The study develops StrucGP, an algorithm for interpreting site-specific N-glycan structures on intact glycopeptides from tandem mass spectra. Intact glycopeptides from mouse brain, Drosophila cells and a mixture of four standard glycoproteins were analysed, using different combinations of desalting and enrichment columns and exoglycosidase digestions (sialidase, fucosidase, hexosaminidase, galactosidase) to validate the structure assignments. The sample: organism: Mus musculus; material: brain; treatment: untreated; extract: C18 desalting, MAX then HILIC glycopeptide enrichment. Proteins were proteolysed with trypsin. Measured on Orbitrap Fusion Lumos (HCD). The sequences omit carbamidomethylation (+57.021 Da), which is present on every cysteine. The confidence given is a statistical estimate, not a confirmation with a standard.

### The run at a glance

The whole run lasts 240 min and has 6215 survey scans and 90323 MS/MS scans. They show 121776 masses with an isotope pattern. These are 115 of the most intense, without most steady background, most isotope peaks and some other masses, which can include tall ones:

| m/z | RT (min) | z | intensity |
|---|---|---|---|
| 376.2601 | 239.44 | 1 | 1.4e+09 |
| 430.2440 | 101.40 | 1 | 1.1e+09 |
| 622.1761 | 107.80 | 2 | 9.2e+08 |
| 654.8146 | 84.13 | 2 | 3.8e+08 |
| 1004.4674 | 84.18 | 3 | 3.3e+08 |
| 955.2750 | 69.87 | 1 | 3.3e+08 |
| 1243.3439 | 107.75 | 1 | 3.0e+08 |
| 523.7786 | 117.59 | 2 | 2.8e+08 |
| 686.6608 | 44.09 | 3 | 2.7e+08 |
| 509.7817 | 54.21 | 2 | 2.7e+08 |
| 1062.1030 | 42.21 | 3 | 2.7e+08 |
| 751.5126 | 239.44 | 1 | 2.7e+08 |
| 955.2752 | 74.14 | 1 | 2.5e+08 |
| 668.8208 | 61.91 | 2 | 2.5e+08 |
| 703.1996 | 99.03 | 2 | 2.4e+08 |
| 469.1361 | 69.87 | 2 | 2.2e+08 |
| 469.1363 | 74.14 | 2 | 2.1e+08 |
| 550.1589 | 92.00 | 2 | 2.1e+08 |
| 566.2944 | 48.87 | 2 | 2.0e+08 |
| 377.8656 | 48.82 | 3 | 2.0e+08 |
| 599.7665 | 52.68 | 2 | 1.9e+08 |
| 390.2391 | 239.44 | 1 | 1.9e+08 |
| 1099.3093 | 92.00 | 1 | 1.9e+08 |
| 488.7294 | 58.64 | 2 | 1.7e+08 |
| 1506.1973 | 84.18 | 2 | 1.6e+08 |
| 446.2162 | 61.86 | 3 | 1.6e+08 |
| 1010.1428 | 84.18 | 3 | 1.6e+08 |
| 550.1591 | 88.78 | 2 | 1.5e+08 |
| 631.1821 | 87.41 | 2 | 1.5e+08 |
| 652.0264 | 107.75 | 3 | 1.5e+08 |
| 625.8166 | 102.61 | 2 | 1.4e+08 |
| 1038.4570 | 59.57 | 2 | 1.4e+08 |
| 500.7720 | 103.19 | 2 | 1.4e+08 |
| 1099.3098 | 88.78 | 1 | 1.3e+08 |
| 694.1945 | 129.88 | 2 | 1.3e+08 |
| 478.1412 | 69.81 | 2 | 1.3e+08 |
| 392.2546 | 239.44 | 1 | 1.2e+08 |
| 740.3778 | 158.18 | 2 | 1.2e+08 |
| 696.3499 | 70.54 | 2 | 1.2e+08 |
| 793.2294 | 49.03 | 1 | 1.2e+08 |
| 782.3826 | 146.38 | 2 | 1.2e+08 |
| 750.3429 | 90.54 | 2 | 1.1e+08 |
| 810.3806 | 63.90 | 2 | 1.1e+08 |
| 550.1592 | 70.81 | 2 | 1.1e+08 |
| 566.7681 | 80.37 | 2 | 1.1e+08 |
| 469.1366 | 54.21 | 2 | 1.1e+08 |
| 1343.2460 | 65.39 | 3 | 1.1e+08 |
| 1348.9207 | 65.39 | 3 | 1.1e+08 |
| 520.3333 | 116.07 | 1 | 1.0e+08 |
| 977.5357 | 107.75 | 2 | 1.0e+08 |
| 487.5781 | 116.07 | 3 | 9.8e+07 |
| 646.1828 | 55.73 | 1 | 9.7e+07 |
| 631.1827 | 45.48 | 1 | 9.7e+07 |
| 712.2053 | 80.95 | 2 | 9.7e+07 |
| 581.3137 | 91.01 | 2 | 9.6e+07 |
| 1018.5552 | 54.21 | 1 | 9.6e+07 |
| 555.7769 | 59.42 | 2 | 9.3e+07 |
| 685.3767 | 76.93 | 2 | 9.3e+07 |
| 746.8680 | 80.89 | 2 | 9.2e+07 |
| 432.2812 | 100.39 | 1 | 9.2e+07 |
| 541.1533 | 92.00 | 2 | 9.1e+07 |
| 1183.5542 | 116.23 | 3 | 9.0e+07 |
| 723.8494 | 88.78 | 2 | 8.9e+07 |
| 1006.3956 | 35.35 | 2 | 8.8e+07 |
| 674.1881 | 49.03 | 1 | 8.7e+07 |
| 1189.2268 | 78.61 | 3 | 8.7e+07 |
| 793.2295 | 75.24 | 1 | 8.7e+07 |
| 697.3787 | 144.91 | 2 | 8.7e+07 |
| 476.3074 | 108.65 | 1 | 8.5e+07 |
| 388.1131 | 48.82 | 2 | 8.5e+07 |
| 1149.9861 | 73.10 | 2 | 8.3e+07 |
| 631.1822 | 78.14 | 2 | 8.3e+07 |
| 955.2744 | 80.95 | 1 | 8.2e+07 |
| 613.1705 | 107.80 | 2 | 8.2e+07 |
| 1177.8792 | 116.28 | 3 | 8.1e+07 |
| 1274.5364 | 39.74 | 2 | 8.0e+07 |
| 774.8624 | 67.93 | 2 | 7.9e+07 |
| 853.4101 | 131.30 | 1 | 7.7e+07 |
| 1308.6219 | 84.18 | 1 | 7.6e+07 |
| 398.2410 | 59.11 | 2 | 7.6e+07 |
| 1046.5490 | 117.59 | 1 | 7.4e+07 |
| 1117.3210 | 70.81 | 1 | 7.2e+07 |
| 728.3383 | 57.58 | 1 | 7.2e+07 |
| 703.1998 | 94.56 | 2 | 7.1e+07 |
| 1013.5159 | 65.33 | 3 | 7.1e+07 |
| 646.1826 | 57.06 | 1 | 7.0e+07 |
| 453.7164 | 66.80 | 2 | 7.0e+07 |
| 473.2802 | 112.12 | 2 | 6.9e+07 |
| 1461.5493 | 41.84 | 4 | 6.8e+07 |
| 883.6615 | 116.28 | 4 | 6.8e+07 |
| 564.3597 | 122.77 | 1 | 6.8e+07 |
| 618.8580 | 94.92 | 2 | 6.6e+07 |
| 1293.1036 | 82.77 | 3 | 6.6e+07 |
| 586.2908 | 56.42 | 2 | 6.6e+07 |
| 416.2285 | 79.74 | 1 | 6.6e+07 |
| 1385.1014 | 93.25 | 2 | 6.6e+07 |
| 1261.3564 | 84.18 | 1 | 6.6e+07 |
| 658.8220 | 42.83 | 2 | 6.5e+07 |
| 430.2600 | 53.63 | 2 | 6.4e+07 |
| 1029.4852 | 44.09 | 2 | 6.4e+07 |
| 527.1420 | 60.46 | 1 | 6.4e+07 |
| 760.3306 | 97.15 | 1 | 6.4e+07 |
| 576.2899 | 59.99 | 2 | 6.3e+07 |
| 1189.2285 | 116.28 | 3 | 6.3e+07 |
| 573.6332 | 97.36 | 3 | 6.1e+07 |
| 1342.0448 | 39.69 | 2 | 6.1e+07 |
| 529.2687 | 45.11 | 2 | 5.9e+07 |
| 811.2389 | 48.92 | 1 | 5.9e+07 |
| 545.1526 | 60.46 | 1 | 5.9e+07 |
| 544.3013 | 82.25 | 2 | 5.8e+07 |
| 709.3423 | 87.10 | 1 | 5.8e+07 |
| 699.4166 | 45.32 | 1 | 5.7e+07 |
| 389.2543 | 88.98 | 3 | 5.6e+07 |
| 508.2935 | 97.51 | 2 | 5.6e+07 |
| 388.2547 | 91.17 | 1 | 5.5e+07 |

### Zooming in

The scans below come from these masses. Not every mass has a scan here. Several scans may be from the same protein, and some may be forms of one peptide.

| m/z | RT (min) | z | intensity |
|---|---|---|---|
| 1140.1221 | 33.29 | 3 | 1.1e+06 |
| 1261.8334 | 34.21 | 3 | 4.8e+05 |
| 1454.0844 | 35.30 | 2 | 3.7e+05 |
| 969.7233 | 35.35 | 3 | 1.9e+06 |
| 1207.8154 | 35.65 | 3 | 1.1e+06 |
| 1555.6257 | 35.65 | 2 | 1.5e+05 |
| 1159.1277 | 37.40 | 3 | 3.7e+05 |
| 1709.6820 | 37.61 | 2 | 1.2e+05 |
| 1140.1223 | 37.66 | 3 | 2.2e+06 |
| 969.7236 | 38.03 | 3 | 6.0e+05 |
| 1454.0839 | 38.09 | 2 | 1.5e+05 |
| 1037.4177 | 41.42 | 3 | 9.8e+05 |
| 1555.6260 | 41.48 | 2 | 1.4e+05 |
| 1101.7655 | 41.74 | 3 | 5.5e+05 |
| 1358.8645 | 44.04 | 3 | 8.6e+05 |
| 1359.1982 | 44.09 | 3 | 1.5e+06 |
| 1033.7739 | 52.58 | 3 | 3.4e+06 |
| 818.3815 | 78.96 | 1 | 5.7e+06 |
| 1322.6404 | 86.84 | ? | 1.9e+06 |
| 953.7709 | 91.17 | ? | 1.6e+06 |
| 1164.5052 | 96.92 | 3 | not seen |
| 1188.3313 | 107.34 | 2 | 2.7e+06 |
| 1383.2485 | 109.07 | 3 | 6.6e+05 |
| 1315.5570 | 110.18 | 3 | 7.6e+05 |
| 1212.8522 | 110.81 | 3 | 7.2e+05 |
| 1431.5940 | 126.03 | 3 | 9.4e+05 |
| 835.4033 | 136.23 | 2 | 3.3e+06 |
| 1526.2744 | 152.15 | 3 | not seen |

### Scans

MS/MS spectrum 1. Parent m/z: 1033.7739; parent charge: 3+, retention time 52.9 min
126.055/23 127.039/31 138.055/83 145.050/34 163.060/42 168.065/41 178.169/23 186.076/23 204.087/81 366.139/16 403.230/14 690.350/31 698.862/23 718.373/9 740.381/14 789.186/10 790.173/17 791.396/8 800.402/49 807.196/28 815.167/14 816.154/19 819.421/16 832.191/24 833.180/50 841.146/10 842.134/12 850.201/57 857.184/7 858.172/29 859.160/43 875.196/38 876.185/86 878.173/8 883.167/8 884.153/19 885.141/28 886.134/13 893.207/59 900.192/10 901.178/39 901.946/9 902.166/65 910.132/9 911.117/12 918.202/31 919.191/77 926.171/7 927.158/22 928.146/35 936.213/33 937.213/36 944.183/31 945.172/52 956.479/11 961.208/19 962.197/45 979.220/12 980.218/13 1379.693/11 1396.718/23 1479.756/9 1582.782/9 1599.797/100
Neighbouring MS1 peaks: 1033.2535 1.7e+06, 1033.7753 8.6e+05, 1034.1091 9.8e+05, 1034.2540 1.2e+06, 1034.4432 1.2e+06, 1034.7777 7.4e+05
Best hit: unidentified

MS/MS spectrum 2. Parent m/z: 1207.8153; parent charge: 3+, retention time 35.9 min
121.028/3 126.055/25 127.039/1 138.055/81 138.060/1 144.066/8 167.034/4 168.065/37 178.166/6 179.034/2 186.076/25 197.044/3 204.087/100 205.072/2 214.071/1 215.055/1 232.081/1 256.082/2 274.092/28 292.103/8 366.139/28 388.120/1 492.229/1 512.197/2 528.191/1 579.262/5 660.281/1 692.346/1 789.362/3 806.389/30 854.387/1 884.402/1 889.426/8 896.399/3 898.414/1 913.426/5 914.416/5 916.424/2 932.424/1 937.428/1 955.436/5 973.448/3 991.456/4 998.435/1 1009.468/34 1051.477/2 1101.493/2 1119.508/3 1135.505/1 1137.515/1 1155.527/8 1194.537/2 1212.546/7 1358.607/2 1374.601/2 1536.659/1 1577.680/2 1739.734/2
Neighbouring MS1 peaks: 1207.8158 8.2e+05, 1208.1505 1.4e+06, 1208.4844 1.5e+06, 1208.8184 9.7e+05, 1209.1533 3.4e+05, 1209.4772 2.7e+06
Best hit: NISSEEK plus an N-glycan near 2815 Da; its composition is open [0.90]
From: Neural cell adhesion molecule 1 (Ncam1, P13595)
Interpreted peaks: 204.087 HexNAc oxonium, 138.055 HexNAc fragment oxonium, 168.065 HexNAc-2H2O oxonium, 1009.468 Y1, 806.389 Y0, 366.139 HexHexNAc oxonium, 274.092 NeuAc-H2O oxonium, 186.076 HexNAc-H2O oxonium, 144.066 HexNAc fragment oxonium, 1155.527 Y1+Fuc, 292.103 NeuAc oxonium, 1212.546 Y2, 579.262 y5, 1358.607 Y2+Fuc, 512.197 HexHexNAcFuc oxonium, 1374.601 Y3, 492.229 y4, 660.281 b6, 1536.659 Y4, 692.346 y6, 528.191 Hex2HexNAc oxonium

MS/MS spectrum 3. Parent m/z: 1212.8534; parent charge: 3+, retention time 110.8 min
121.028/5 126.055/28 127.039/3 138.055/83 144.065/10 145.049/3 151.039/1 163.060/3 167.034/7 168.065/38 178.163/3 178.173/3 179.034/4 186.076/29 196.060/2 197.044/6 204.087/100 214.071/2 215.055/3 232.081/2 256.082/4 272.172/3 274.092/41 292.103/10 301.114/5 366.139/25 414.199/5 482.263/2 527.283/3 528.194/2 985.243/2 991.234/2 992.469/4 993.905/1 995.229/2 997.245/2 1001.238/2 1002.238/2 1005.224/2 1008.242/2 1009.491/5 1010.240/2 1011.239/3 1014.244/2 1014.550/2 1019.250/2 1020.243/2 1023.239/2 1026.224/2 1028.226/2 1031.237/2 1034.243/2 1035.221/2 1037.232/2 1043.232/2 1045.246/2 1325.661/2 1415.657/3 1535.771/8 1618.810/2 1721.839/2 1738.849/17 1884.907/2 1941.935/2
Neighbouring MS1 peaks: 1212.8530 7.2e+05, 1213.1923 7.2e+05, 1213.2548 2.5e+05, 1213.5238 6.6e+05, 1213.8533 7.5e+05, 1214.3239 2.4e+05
Best hit: DGQLLPSSN(+2100.76)YSNIK [0.90]
From: Neural cell adhesion molecule 1 (Ncam1, P13595)
Interpreted peaks: 204.087 HexNAc oxonium, 138.055 HexNAc fragment oxonium, 274.092 NeuAc-H2O oxonium, 168.065 HexNAc-2H2O oxonium, 186.076 HexNAc-H2O oxonium, 366.139 HexHexNAc oxonium, 1738.849 Y1, 292.103 NeuAc oxonium, 144.065 HexNAc fragment oxonium, 1535.771 Y0, 414.199 b4, 301.114 b3, 1009.491 y9, 992.469 y9-NH3, 527.283 b5, 1941.935 Y2, 1884.907 Y1+Fuc, 528.194 Hex2HexNAc oxonium

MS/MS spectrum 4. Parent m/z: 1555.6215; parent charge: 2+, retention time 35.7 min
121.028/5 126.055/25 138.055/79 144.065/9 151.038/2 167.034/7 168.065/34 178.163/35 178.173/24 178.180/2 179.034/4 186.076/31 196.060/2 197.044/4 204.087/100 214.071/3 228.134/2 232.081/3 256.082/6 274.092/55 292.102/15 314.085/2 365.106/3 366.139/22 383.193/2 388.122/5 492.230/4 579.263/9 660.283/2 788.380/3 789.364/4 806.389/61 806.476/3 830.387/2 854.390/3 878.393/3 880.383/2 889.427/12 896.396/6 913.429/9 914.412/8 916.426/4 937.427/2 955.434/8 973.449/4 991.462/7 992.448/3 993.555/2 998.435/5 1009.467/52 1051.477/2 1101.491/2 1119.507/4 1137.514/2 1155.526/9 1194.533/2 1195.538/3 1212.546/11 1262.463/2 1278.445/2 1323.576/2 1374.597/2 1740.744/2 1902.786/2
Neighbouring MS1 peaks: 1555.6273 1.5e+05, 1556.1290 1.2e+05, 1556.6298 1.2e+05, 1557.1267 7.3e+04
Best hit: N(+2303.84)ISSEEK [0.90]
From: Neural cell adhesion molecule 1 (Ncam1, P13595)
Interpreted peaks: 204.087 HexNAc oxonium, 138.055 HexNAc fragment oxonium, 806.389 Y0, 274.092 NeuAc-H2O oxonium, 1009.467 Y1, 168.065 HexNAc-2H2O oxonium, 186.076 HexNAc-H2O oxonium, 366.139 HexHexNAc oxonium, 292.102 NeuAc oxonium, 1212.546 Y2, 144.065 HexNAc fragment oxonium, 579.263 y5, 1155.526 Y1+Fuc, 492.230 y4, 1374.597 Y3, 660.283 b6, 228.134 b2

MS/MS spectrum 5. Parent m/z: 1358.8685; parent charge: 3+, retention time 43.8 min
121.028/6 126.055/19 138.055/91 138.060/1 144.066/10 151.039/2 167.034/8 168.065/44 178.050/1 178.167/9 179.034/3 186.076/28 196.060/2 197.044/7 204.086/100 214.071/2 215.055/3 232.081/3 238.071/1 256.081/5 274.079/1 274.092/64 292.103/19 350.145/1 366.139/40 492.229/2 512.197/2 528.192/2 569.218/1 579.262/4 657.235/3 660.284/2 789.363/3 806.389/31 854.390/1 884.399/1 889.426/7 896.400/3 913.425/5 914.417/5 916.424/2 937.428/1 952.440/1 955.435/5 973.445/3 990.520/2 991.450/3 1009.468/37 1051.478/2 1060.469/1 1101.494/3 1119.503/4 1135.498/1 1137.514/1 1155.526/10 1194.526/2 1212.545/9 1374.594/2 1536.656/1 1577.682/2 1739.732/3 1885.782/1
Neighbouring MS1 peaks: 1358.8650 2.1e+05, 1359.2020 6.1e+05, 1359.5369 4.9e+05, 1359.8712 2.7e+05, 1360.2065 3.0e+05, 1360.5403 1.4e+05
Best hit: NISSEEK with an N-glycan of about 3268 Da, composition not settled [0.90]
From: Neural cell adhesion molecule 1 (Ncam1, P13595)
Interpreted peaks: 204.086 HexNAc oxonium, 138.055 HexNAc fragment oxonium, 274.092 NeuAc-H2O oxonium, 168.065 HexNAc-2H2O oxonium, 366.139 HexHexNAc oxonium, 1009.468 Y1, 806.389 Y0, 186.076 HexNAc-H2O oxonium, 292.103 NeuAc oxonium, 1155.526 Y1+Fuc, 144.066 HexNAc fragment oxonium, 1212.545 Y2, 579.262 y5, 657.235 HexHexNAcNeuAc oxonium, 512.197 HexHexNAcFuc oxonium, 1374.594 Y3, 492.229 y4, 660.284 b6, 528.192 Hex2HexNAc oxonium, 1536.656 Y4

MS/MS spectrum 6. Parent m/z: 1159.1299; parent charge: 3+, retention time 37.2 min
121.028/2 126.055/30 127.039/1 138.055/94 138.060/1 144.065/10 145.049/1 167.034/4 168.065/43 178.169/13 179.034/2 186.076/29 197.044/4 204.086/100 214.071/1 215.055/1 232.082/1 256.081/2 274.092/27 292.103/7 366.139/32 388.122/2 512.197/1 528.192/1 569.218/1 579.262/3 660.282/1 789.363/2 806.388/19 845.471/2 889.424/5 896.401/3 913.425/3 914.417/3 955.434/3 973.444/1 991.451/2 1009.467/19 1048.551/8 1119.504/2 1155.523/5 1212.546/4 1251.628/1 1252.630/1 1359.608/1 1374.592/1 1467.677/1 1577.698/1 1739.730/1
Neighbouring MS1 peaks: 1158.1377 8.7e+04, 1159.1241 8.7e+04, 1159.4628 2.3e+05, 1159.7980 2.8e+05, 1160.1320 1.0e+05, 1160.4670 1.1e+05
Best hit: N(+2668.97)ISSEEK [0.90]
From: Neural cell adhesion molecule 1 (Ncam1, P13595)
Interpreted peaks: 204.086 HexNAc oxonium, 138.055 HexNAc fragment oxonium, 168.065 HexNAc-2H2O oxonium, 366.139 HexHexNAc oxonium, 186.076 HexNAc-H2O oxonium, 274.092 NeuAc-H2O oxonium, 1009.467 Y1, 806.388 Y0, 144.065 HexNAc fragment oxonium, 292.103 NeuAc oxonium, 1155.523 Y1+Fuc, 1212.546 Y2, 579.262 y5, 512.197 HexHexNAcFuc oxonium, 1374.592 Y3, 528.192 Hex2HexNAc oxonium, 660.282 b6

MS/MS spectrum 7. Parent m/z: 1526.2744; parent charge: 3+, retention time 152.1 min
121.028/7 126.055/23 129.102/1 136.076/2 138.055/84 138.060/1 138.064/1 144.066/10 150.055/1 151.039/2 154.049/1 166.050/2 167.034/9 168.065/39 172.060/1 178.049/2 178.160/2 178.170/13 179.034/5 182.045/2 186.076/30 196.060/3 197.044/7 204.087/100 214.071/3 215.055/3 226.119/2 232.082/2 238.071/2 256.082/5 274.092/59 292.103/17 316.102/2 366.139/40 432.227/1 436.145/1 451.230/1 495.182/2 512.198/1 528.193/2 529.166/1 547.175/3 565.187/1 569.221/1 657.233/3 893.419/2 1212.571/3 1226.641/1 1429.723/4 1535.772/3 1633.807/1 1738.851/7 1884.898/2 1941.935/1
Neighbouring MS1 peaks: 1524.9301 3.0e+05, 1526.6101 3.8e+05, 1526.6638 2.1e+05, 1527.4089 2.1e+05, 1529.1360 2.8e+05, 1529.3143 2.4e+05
Best hit: none found

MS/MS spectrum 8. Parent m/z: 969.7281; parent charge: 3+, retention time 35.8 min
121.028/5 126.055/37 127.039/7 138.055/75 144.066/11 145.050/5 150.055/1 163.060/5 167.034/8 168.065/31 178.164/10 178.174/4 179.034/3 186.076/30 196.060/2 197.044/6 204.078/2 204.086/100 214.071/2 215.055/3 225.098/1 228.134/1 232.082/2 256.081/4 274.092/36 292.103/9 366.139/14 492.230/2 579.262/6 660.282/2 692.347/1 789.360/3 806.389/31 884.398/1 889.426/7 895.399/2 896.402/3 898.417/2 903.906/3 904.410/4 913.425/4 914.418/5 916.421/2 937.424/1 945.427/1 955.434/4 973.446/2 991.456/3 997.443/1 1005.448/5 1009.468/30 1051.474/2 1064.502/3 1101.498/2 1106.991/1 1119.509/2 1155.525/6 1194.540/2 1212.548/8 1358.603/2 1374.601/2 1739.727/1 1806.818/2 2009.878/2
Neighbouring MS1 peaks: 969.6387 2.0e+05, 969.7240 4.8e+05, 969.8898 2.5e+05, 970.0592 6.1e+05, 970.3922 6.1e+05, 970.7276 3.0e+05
Best hit: N(+2100.76)ISSEEK [0.90]
From: Neural cell adhesion molecule 1 (Ncam1, P13595)
Interpreted peaks: 204.086 HexNAc oxonium, 138.055 HexNAc fragment oxonium, 274.092 NeuAc-H2O oxonium, 806.389 Y0, 168.065 HexNAc-2H2O oxonium, 186.076 HexNAc-H2O oxonium, 1009.468 Y1, 366.139 HexHexNAc oxonium, 144.066 HexNAc fragment oxonium, 292.103 NeuAc oxonium, 1212.548 Y2, 579.262 y5, 1155.525 Y1+Fuc, 492.230 y4, 1374.601 Y3, 660.282 b6, 1358.603 Y2+Fuc, 228.134 b2, 692.347 y6

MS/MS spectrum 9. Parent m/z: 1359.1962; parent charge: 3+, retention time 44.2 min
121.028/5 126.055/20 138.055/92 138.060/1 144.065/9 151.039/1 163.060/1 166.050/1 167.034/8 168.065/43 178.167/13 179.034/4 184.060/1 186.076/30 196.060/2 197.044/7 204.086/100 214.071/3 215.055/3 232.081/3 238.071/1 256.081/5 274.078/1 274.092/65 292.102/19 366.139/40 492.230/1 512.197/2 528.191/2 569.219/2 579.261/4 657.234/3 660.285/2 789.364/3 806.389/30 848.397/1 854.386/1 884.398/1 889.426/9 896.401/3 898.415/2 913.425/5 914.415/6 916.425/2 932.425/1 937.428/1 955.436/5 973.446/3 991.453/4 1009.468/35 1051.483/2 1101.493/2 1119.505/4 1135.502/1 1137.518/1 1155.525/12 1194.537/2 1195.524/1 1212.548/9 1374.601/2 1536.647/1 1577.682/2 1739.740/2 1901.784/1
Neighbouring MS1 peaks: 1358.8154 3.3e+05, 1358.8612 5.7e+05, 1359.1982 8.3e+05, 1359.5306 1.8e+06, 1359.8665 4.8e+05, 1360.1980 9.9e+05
Best hit: NISSEEK with an N-glycan of about 3268 Da, composition not settled, taking the precursor as the M+1 isotope peak [0.90]
From: Neural cell adhesion molecule 1 (Ncam1, P13595)
Interpreted peaks: 204.086 HexNAc oxonium, 138.055 HexNAc fragment oxonium, 274.092 NeuAc-H2O oxonium, 168.065 HexNAc-2H2O oxonium, 366.139 HexHexNAc oxonium, 1009.468 Y1, 806.389 Y0, 186.076 HexNAc-H2O oxonium, 292.102 NeuAc oxonium, 1155.525 Y1+Fuc, 144.065 HexNAc fragment oxonium, 1212.548 Y2, 579.261 y5, 657.234 HexHexNAcNeuAc oxonium, 528.191 Hex2HexNAc oxonium, 512.197 HexHexNAcFuc oxonium, 660.285 b6, 1374.601 Y3, 1536.647 Y4, 492.230 y4

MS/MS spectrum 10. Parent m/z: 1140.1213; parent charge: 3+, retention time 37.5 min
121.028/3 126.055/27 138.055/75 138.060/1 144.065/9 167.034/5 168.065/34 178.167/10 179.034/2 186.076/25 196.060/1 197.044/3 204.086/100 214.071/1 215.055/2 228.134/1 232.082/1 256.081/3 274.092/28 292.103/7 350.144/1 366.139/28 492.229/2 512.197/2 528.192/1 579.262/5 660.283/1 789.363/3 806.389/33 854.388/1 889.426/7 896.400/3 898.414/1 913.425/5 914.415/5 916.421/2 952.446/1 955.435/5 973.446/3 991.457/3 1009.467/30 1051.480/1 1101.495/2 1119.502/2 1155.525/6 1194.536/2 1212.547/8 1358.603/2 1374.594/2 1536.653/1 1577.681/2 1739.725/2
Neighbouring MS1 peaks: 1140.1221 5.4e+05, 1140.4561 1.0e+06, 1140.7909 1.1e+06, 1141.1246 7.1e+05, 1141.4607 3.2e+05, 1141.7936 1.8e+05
Best hit: NISSEEK with an N-glycan of about 2612 Da, composition not settled [0.90]
From: Neural cell adhesion molecule 1 (Ncam1, P13595)
Interpreted peaks: 204.086 HexNAc oxonium, 138.055 HexNAc fragment oxonium, 168.065 HexNAc-2H2O oxonium, 806.389 Y0, 1009.467 Y1, 274.092 NeuAc-H2O oxonium, 366.139 HexHexNAc oxonium, 186.076 HexNAc-H2O oxonium, 144.065 HexNAc fragment oxonium, 1212.547 Y2, 292.103 NeuAc oxonium, 1155.525 Y1+Fuc, 579.262 y5, 1358.603 Y2+Fuc, 1374.594 Y3, 512.197 HexHexNAcFuc oxonium, 492.229 y4, 660.283 b6, 1536.653 Y4, 228.134 b2, 528.192 Hex2HexNAc oxonium

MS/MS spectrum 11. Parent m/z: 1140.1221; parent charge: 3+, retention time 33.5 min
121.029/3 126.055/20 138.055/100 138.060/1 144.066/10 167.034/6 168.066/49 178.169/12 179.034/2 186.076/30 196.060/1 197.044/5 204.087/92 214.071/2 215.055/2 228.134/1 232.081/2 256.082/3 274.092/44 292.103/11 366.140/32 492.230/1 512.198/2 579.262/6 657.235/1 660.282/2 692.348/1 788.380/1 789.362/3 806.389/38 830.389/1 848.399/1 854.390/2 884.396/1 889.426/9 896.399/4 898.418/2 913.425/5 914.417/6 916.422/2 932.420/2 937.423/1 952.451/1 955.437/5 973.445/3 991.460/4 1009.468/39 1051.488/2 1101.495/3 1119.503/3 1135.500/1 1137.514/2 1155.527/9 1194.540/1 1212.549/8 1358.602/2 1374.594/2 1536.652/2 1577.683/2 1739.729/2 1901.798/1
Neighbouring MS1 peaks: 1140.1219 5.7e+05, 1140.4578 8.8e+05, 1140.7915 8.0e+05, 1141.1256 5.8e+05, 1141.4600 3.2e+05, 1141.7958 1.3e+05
Best hit: NISSEEK plus an N-glycan near 2612 Da; its composition is open [0.90]
From: Neural cell adhesion molecule 1 (Ncam1, P13595)
Interpreted peaks: 138.055 HexNAc fragment oxonium, 204.087 HexNAc oxonium, 168.066 HexNAc-2H2O oxonium, 274.092 NeuAc-H2O oxonium, 1009.468 Y1, 806.389 Y0, 366.140 HexHexNAc oxonium, 186.076 HexNAc-H2O oxonium, 292.103 NeuAc oxonium, 144.066 HexNAc fragment oxonium, 1155.527 Y1+Fuc, 1212.549 Y2, 579.262 y5, 512.198 HexHexNAcFuc oxonium, 660.282 b6, 1536.652 Y4, 1374.594 Y3, 1358.602 Y2+Fuc, 657.235 HexHexNAcNeuAc oxonium, 492.230 y4, 228.134 b2, 692.348 y6

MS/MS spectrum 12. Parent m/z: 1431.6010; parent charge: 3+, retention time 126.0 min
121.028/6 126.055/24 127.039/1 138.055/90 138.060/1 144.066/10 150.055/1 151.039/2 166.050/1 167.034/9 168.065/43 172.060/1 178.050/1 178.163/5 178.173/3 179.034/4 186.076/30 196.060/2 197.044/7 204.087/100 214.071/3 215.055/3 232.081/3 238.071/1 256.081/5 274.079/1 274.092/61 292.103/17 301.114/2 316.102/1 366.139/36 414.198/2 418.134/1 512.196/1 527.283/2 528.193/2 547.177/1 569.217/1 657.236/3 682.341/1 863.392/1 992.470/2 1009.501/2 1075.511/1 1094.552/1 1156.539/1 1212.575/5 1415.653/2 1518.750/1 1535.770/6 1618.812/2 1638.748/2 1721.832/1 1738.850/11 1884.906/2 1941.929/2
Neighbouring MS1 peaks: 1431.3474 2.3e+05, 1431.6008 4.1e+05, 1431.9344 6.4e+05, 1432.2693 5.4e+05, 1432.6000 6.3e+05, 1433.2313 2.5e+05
Best hit: DGQLLPSSN(+2756.99)YSNIK [0.90]
From: Neural cell adhesion molecule 1 (Ncam1, P13595)
Interpreted peaks: 204.087 HexNAc oxonium, 138.055 HexNAc fragment oxonium, 274.092 NeuAc-H2O oxonium, 168.065 HexNAc-2H2O oxonium, 366.139 HexHexNAc oxonium, 186.076 HexNAc-H2O oxonium, 292.103 NeuAc oxonium, 1738.850 Y1, 144.066 HexNAc fragment oxonium, 1535.770 Y0, 657.236 HexHexNAcNeuAc oxonium, 414.198 b4, 1009.501 y9, 992.470 y9-NH3, 1884.906 Y1+Fuc, 528.193 Hex2HexNAc oxonium, 301.114 b3, 527.283 b5, 1941.929 Y2, 1075.511 b10, 512.196 HexHexNAcFuc oxonium

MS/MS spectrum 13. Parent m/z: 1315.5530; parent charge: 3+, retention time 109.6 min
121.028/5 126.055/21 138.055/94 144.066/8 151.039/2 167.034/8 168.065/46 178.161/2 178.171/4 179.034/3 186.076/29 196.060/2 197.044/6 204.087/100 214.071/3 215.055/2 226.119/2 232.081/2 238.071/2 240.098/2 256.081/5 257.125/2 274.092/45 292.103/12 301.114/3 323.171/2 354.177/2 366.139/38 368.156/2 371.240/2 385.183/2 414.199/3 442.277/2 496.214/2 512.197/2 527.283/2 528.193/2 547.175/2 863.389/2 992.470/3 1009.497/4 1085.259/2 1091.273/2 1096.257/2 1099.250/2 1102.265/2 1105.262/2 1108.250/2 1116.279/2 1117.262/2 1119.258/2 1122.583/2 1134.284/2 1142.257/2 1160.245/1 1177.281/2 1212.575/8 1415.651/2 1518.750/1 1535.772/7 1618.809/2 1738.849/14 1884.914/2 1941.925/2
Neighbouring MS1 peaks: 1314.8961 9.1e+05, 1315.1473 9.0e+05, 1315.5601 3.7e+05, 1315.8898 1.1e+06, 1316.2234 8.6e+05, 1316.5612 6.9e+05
Best hit: DGQLLPSSNYSNIK with an N-glycan of about 2409 Da, composition not settled [0.90]
From: Neural cell adhesion molecule 1 (Ncam1, P13595)
Interpreted peaks: 204.087 HexNAc oxonium, 138.055 HexNAc fragment oxonium, 168.065 HexNAc-2H2O oxonium, 274.092 NeuAc-H2O oxonium, 366.139 HexHexNAc oxonium, 186.076 HexNAc-H2O oxonium, 1738.849 Y1, 292.103 NeuAc oxonium, 144.066 HexNAc fragment oxonium, 1535.772 Y0, 1009.497 y9, 414.199 b4, 301.114 b3, 992.470 y9-NH3, 528.193 Hex2HexNAc oxonium, 527.283 b5, 1941.925 Y2, 512.197 HexHexNAcFuc oxonium, 1884.914 Y1+Fuc, 1122.583 y10

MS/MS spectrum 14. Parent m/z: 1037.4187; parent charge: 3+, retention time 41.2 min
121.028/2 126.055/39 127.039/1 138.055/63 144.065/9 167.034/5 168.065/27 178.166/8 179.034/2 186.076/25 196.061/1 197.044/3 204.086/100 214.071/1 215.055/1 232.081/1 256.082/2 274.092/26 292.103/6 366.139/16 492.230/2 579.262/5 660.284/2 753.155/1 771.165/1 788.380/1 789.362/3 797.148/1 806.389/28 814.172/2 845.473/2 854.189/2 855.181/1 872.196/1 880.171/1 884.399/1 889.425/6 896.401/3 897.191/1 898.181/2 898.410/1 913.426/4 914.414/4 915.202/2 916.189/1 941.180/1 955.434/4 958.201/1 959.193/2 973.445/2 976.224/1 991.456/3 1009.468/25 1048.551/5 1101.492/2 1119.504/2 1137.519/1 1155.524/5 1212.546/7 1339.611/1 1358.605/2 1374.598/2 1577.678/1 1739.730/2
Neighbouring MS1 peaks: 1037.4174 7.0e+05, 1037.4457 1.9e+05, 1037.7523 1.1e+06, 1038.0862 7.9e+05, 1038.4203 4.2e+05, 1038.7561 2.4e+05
Best hit: N(+2303.84)ISSEEK [0.90]
From: Neural cell adhesion molecule 1 (Ncam1, P13595)
Interpreted peaks: 204.086 HexNAc oxonium, 138.055 HexNAc fragment oxonium, 806.389 Y0, 168.065 HexNAc-2H2O oxonium, 274.092 NeuAc-H2O oxonium, 1009.468 Y1, 186.076 HexNAc-H2O oxonium, 366.139 HexHexNAc oxonium, 144.065 HexNAc fragment oxonium, 1212.546 Y2, 292.103 NeuAc oxonium, 1155.524 Y1+Fuc, 579.262 y5, 492.230 y4, 660.284 b6, 1358.605 Y2+Fuc, 1374.598 Y3

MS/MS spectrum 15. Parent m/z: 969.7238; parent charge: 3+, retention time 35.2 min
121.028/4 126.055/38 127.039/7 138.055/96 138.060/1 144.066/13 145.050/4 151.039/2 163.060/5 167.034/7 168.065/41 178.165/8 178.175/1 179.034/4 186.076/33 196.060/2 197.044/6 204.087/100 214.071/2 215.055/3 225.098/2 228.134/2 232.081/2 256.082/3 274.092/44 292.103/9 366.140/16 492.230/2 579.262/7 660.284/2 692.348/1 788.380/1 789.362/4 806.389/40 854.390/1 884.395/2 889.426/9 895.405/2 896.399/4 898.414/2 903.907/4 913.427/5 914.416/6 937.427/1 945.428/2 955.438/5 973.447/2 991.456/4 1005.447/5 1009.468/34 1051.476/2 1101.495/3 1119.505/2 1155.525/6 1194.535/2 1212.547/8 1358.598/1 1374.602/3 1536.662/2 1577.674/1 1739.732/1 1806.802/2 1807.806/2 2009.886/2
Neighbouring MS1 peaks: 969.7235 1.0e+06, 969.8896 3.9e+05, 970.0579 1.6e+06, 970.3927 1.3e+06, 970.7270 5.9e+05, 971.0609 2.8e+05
Best hit: N(+2100.76)ISSEEK [0.90]
From: Neural cell adhesion molecule 1 (Ncam1, P13595)
Interpreted peaks: 204.087 HexNAc oxonium, 138.055 HexNAc fragment oxonium, 274.092 NeuAc-H2O oxonium, 168.065 HexNAc-2H2O oxonium, 806.389 Y0, 1009.468 Y1, 186.076 HexNAc-H2O oxonium, 366.140 HexHexNAc oxonium, 144.066 HexNAc fragment oxonium, 292.103 NeuAc oxonium, 1212.547 Y2, 579.262 y5, 1155.525 Y1+Fuc, 1374.602 Y3, 492.230 y4, 660.284 b6, 228.134 b2, 1536.662 Y4, 692.348 y6, 1358.598 Y2+Fuc

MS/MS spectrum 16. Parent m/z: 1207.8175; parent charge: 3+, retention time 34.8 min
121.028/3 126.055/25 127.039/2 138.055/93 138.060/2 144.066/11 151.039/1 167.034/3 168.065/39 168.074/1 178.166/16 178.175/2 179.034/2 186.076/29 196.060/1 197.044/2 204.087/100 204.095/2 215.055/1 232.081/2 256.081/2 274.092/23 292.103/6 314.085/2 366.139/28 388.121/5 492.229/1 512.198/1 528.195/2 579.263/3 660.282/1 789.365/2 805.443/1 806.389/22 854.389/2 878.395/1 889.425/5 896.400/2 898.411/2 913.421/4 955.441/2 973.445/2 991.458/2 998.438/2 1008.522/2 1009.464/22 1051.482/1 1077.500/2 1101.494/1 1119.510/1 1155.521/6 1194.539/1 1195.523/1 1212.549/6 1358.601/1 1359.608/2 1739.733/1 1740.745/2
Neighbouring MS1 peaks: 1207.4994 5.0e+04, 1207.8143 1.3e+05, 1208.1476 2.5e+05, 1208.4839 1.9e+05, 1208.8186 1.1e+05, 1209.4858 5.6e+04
Best hit: NISSEEK, glycosylated (about 2815 Da of glycan, composition uncertain) [0.90]
From: Neural cell adhesion molecule 1 (Ncam1, P13595)
Interpreted peaks: 204.087 HexNAc oxonium, 138.055 HexNAc fragment oxonium, 168.065 HexNAc-2H2O oxonium, 186.076 HexNAc-H2O oxonium, 366.139 HexHexNAc oxonium, 274.092 NeuAc-H2O oxonium, 1009.464 Y1, 806.389 Y0, 144.066 HexNAc fragment oxonium, 292.103 NeuAc oxonium, 1155.521 Y1+Fuc, 1212.549 Y2, 579.263 y5, 528.195 Hex2HexNAc oxonium, 1359.608 Y2+Fuc+i, 1358.601 Y2+Fuc, 512.198 HexHexNAcFuc oxonium, 492.229 y4, 660.282 b6

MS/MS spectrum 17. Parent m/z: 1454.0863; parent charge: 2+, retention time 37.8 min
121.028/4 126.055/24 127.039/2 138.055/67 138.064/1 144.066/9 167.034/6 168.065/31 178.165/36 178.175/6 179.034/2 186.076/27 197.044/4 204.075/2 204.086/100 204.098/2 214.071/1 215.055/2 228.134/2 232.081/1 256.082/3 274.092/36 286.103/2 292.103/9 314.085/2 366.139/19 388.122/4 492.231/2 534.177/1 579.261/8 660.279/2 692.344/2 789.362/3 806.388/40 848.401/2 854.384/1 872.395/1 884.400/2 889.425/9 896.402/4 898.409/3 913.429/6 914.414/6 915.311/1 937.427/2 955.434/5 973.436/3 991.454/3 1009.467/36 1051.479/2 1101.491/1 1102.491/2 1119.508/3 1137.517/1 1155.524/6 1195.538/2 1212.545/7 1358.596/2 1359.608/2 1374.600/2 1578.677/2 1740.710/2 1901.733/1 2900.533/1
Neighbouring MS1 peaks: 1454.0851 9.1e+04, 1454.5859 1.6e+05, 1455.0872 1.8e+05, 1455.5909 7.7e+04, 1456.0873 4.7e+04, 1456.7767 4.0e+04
Best hit: N(+2100.76)ISSEEK [0.90]
From: Neural cell adhesion molecule 1 (Ncam1, P13595)
Interpreted peaks: 204.086 HexNAc oxonium, 138.055 HexNAc fragment oxonium, 806.388 Y0, 274.092 NeuAc-H2O oxonium, 1009.467 Y1, 168.065 HexNAc-2H2O oxonium, 186.076 HexNAc-H2O oxonium, 366.139 HexHexNAc oxonium, 292.103 NeuAc oxonium, 144.066 HexNAc fragment oxonium, 579.261 y5, 1212.545 Y2, 1155.524 Y1+Fuc, 492.231 y4, 692.344 y6, 228.134 b2, 1374.600 Y3, 1359.608 Y2+Fuc+i, 1358.596 Y2+Fuc, 660.279 b6

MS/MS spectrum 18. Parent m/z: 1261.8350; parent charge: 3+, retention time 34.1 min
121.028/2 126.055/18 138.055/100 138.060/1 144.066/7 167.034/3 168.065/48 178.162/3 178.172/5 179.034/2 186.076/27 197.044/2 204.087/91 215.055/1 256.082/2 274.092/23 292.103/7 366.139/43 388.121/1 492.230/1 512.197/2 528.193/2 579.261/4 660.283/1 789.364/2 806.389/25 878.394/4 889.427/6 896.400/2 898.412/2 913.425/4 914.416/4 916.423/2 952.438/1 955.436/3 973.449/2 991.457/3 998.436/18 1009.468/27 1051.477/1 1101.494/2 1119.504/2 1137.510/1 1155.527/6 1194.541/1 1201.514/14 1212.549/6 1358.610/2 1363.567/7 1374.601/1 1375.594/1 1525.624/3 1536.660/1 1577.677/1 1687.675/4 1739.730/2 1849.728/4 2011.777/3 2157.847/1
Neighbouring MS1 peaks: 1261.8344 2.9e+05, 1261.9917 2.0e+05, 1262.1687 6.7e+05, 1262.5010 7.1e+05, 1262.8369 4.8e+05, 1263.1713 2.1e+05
Best hit: NISSEEK with an N-glycan of about 2977 Da, composition not settled [0.90]
From: Neural cell adhesion molecule 1 (Ncam1, P13595)
Interpreted peaks: 138.055 HexNAc fragment oxonium, 204.087 HexNAc oxonium, 168.065 HexNAc-2H2O oxonium, 366.139 HexHexNAc oxonium, 1009.468 Y1, 186.076 HexNAc-H2O oxonium, 806.389 Y0, 274.092 NeuAc-H2O oxonium, 144.066 HexNAc fragment oxonium, 292.103 NeuAc oxonium, 1212.549 Y2, 1155.527 Y1+Fuc, 579.261 y5, 512.197 HexHexNAcFuc oxonium, 528.193 Hex2HexNAc oxonium, 1358.610 Y2+Fuc, 660.283 b6, 492.230 y4, 1536.660 Y4, 1375.594 Y3+i, 1374.601 Y3

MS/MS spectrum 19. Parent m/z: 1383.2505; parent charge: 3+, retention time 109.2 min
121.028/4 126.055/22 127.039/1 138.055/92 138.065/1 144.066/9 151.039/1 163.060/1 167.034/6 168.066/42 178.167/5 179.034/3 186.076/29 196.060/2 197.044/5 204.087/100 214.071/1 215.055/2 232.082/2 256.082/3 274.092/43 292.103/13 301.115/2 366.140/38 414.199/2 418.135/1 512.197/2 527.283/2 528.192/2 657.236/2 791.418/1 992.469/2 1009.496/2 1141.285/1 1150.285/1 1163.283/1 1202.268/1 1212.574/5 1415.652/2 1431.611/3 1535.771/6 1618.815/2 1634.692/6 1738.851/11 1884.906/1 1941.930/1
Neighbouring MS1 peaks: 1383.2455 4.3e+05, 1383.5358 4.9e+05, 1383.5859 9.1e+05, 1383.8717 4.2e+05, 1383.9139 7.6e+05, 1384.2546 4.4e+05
Best hit: DGQLLPSSNYSNIK plus an N-glycan near 2612 Da; its composition is open [0.90]
From: Neural cell adhesion molecule 1 (Ncam1, P13595)
Interpreted peaks: 204.087 HexNAc oxonium, 138.055 HexNAc fragment oxonium, 274.092 NeuAc-H2O oxonium, 168.066 HexNAc-2H2O oxonium, 366.140 HexHexNAc oxonium, 186.076 HexNAc-H2O oxonium, 292.103 NeuAc oxonium, 1738.851 Y1, 144.066 HexNAc fragment oxonium, 1535.771 Y0, 301.115 b3, 414.199 b4, 528.192 Hex2HexNAc oxonium, 1009.496 y9, 527.283 b5, 512.197 HexHexNAcFuc oxonium, 657.236 HexHexNAcNeuAc oxonium, 992.469 y9-NH3, 1941.930 Y2, 1884.906 Y1+Fuc

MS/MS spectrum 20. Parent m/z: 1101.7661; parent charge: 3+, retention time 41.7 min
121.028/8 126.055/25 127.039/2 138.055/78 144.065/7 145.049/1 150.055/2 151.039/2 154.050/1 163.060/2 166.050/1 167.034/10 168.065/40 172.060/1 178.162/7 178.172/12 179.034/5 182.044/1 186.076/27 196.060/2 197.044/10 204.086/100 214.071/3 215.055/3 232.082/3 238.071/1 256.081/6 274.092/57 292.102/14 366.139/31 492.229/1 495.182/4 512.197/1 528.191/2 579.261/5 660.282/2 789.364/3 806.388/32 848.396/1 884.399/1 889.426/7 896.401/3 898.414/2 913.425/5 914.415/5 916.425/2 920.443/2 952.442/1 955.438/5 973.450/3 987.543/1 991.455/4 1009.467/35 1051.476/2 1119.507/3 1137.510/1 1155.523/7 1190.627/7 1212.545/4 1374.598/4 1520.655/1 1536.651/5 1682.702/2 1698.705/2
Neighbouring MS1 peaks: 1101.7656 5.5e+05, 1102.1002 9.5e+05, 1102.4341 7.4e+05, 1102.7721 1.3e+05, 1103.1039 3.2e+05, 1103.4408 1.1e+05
Best hit: NISSEEK with an N-glycan of about 2497 Da, composition not settled [0.90]
From: Neural cell adhesion molecule 1 (Ncam1, P13595)
Interpreted peaks: 204.086 HexNAc oxonium, 138.055 HexNAc fragment oxonium, 274.092 NeuAc-H2O oxonium, 168.065 HexNAc-2H2O oxonium, 1009.467 Y1, 806.388 Y0, 366.139 HexHexNAc oxonium, 186.076 HexNAc-H2O oxonium, 292.102 NeuAc oxonium, 1155.523 Y1+Fuc, 144.065 HexNAc fragment oxonium, 1536.651 Y4, 579.261 y5, 1212.545 Y2, 1374.598 Y3, 1698.705 Y5, 660.282 b6, 528.191 Hex2HexNAc oxonium, 492.229 y4, 512.197 HexHexNAcFuc oxonium

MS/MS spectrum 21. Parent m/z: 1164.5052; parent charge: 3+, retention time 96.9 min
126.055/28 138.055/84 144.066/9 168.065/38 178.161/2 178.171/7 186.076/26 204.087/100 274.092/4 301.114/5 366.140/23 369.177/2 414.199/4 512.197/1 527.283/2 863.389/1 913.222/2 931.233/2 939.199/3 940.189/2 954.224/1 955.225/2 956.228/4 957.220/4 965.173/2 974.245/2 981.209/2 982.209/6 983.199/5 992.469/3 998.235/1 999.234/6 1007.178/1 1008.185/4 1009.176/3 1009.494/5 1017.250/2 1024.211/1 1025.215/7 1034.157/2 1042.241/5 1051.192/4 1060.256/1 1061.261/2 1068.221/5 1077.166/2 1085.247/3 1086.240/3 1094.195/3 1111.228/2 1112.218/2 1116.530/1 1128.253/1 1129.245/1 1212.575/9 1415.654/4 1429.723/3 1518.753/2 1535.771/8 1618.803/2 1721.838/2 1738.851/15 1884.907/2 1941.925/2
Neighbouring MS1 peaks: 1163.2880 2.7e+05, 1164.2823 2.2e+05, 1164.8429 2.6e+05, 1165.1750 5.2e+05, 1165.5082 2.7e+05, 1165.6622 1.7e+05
Best hit: DGQLLPSSNYSNIK, glycosylated (about 1956 Da of glycan, composition uncertain) [0.90]
From: Neural cell adhesion molecule 1 (Ncam1, P13595)
Interpreted peaks: 204.087 HexNAc oxonium, 138.055 HexNAc fragment oxonium, 168.065 HexNAc-2H2O oxonium, 186.076 HexNAc-H2O oxonium, 366.140 HexHexNAc oxonium, 1738.851 Y1, 144.066 HexNAc fragment oxonium, 1535.771 Y0, 1009.494 y9, 301.114 b3, 414.199 b4, 992.469 y9-NH3, 527.283 b5, 1941.925 Y2, 1884.907 Y1+Fuc, 512.197 HexHexNAcFuc oxonium

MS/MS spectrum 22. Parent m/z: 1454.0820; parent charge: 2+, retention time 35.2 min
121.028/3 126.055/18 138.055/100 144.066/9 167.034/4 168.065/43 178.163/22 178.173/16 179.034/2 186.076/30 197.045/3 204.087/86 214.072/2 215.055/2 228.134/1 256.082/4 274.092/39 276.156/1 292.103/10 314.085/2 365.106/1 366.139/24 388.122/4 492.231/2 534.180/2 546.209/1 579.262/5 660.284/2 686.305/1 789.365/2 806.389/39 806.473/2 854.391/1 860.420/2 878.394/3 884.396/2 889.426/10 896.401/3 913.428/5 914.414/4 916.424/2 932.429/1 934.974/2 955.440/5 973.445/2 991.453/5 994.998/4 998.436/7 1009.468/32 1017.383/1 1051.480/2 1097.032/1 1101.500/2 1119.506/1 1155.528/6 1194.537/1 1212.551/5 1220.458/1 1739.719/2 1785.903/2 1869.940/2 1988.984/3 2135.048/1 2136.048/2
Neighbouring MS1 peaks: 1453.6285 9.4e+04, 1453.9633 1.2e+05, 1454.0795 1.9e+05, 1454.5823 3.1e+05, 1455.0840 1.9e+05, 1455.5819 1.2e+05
Best hit: N(+2100.76)ISSEEK [0.90]
From: Neural cell adhesion molecule 1 (Ncam1, P13595)
Interpreted peaks: 138.055 HexNAc fragment oxonium, 204.087 HexNAc oxonium, 168.065 HexNAc-2H2O oxonium, 274.092 NeuAc-H2O oxonium, 806.389 Y0, 1009.468 Y1, 186.076 HexNAc-H2O oxonium, 366.139 HexHexNAc oxonium, 292.103 NeuAc oxonium, 144.066 HexNAc fragment oxonium, 1155.528 Y1+Fuc, 579.262 y5, 1212.551 Y2, 660.284 b6, 492.231 y4, 228.134 b2, 276.156 y2

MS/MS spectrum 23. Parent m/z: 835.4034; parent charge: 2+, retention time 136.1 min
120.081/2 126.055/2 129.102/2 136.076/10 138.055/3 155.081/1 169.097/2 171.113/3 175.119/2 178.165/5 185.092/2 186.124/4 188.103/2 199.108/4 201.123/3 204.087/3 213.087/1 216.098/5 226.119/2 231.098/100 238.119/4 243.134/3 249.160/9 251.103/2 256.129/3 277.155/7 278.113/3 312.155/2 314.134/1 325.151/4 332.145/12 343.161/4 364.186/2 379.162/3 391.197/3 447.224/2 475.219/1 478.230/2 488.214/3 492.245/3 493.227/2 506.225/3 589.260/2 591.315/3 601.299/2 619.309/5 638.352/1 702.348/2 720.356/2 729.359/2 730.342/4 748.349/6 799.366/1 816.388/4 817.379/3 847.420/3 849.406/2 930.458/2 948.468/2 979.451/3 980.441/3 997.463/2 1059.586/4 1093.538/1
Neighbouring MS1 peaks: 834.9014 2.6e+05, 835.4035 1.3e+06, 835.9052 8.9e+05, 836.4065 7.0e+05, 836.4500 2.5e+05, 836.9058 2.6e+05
Best hit: IYNTPSASYLEVTPD [0.90]
From: Neural cell adhesion molecule 1 (Ncam1, P13595)
Interpreted peaks: 231.098 y2, 332.145 y3, 136.076 imm Y, 249.160 a2, 277.155 b2, 619.309 int PSASYL, 216.098 int NT, 199.108 int TP, 816.388 b8-H2O, 238.119 int PSA-H2O, 730.342 b7-NH3, 343.161 int PSAS, 506.225 int PSASY, 171.113 int TP-CO, 391.197 b3, 278.113 int YN, 492.245 b4, 243.134 int LE, 979.451 b9-H2O, 256.129 int PSA, 817.379 b8-NH3, 379.162 int YNT, 980.441 b9-NH3, 201.123 int VT, 997.463 b9, 493.227 int SYLE, 185.092 int PS, 729.359 b7-H2O, 188.103 int NT-CO, 364.186 int SYL, 251.103 int SY, 213.087 y2-H2O, 475.219 b4-NH3, 314.134 y3-H2O

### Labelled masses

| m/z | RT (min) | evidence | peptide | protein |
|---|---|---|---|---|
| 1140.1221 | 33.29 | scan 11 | NISSEEK plus an N-glycan near 2612 Da; its composition is open | Ncam1 |
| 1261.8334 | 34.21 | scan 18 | NISSEEK, glycosylated (about 2977 Da of glycan, composition uncertain) | Ncam1 |
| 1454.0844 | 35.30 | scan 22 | N(+2100.76)ISSEEK | Ncam1 |
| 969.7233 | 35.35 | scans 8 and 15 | N(+2100.76)ISSEEK | Ncam1 |
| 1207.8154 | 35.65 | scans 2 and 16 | NISSEEK carrying about 2815 Da of N-glycan of unsettled composition | Ncam1 |
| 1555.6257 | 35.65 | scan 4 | N(+2303.84)ISSEEK | Ncam1 |
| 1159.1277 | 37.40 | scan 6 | N(+2668.97)ISSEEK | Ncam1 |
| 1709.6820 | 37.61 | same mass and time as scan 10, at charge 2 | NISSEEK carrying about 2612 Da of N-glycan of unsettled composition | Ncam1 |
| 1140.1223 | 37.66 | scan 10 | NISSEEK plus an N-glycan near 2612 Da; its composition is open | Ncam1 |
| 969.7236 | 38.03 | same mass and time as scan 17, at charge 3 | N(+2100.76)ISSEEK | Ncam1 |
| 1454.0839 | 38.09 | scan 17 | N(+2100.76)ISSEEK | Ncam1 |
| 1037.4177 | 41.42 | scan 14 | N(+2303.84)ISSEEK | Ncam1 |
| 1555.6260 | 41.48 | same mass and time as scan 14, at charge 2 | N(+2303.84)ISSEEK | Ncam1 |
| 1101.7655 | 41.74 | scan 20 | NISSEEK carrying about 2497 Da of N-glycan of unsettled composition | Ncam1 |
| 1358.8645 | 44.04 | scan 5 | NISSEEK with an N-glycan of about 3268 Da, composition not settled | Ncam1 |
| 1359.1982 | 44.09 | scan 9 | NISSEEK with an N-glycan of about 3268 Da, composition not settled, taking the precursor as the M+1 isotope peak | Ncam1 |
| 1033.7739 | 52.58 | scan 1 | not assigned | - |
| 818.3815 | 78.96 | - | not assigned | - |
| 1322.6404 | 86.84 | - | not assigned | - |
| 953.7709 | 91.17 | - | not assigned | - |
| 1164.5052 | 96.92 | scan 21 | DGQLLPSSNYSNIK plus an N-glycan near 1956 Da; its composition is open | Ncam1 |
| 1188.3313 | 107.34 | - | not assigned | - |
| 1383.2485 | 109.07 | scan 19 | DGQLLPSSNYSNIK plus an N-glycan near 2612 Da; its composition is open | Ncam1 |
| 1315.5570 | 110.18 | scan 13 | DGQLLPSSNYSNIK, glycosylated (about 2409 Da of glycan, composition uncertain) | Ncam1 |
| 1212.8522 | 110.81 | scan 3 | DGQLLPSSN(+2100.76)YSNIK | Ncam1 |
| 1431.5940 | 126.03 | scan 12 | DGQLLPSSN(+2756.99)YSNIK | Ncam1 |
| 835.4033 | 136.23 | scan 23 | IYNTPSASYLEVTPD | Ncam1 |
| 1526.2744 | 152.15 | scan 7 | not assigned | - |

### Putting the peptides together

- Scans 2, 3, 4, 5, 6, 8, 9, 10, 11, 12, 13, 14, 15, 16, 17, 18, 19, 20, 21, 22 and 23: 3 peptides of Neural cell adhesion molecule 1 (Ncam1, P13595). These scans cover residues 348-354 and 442-470 of its 1115 residues.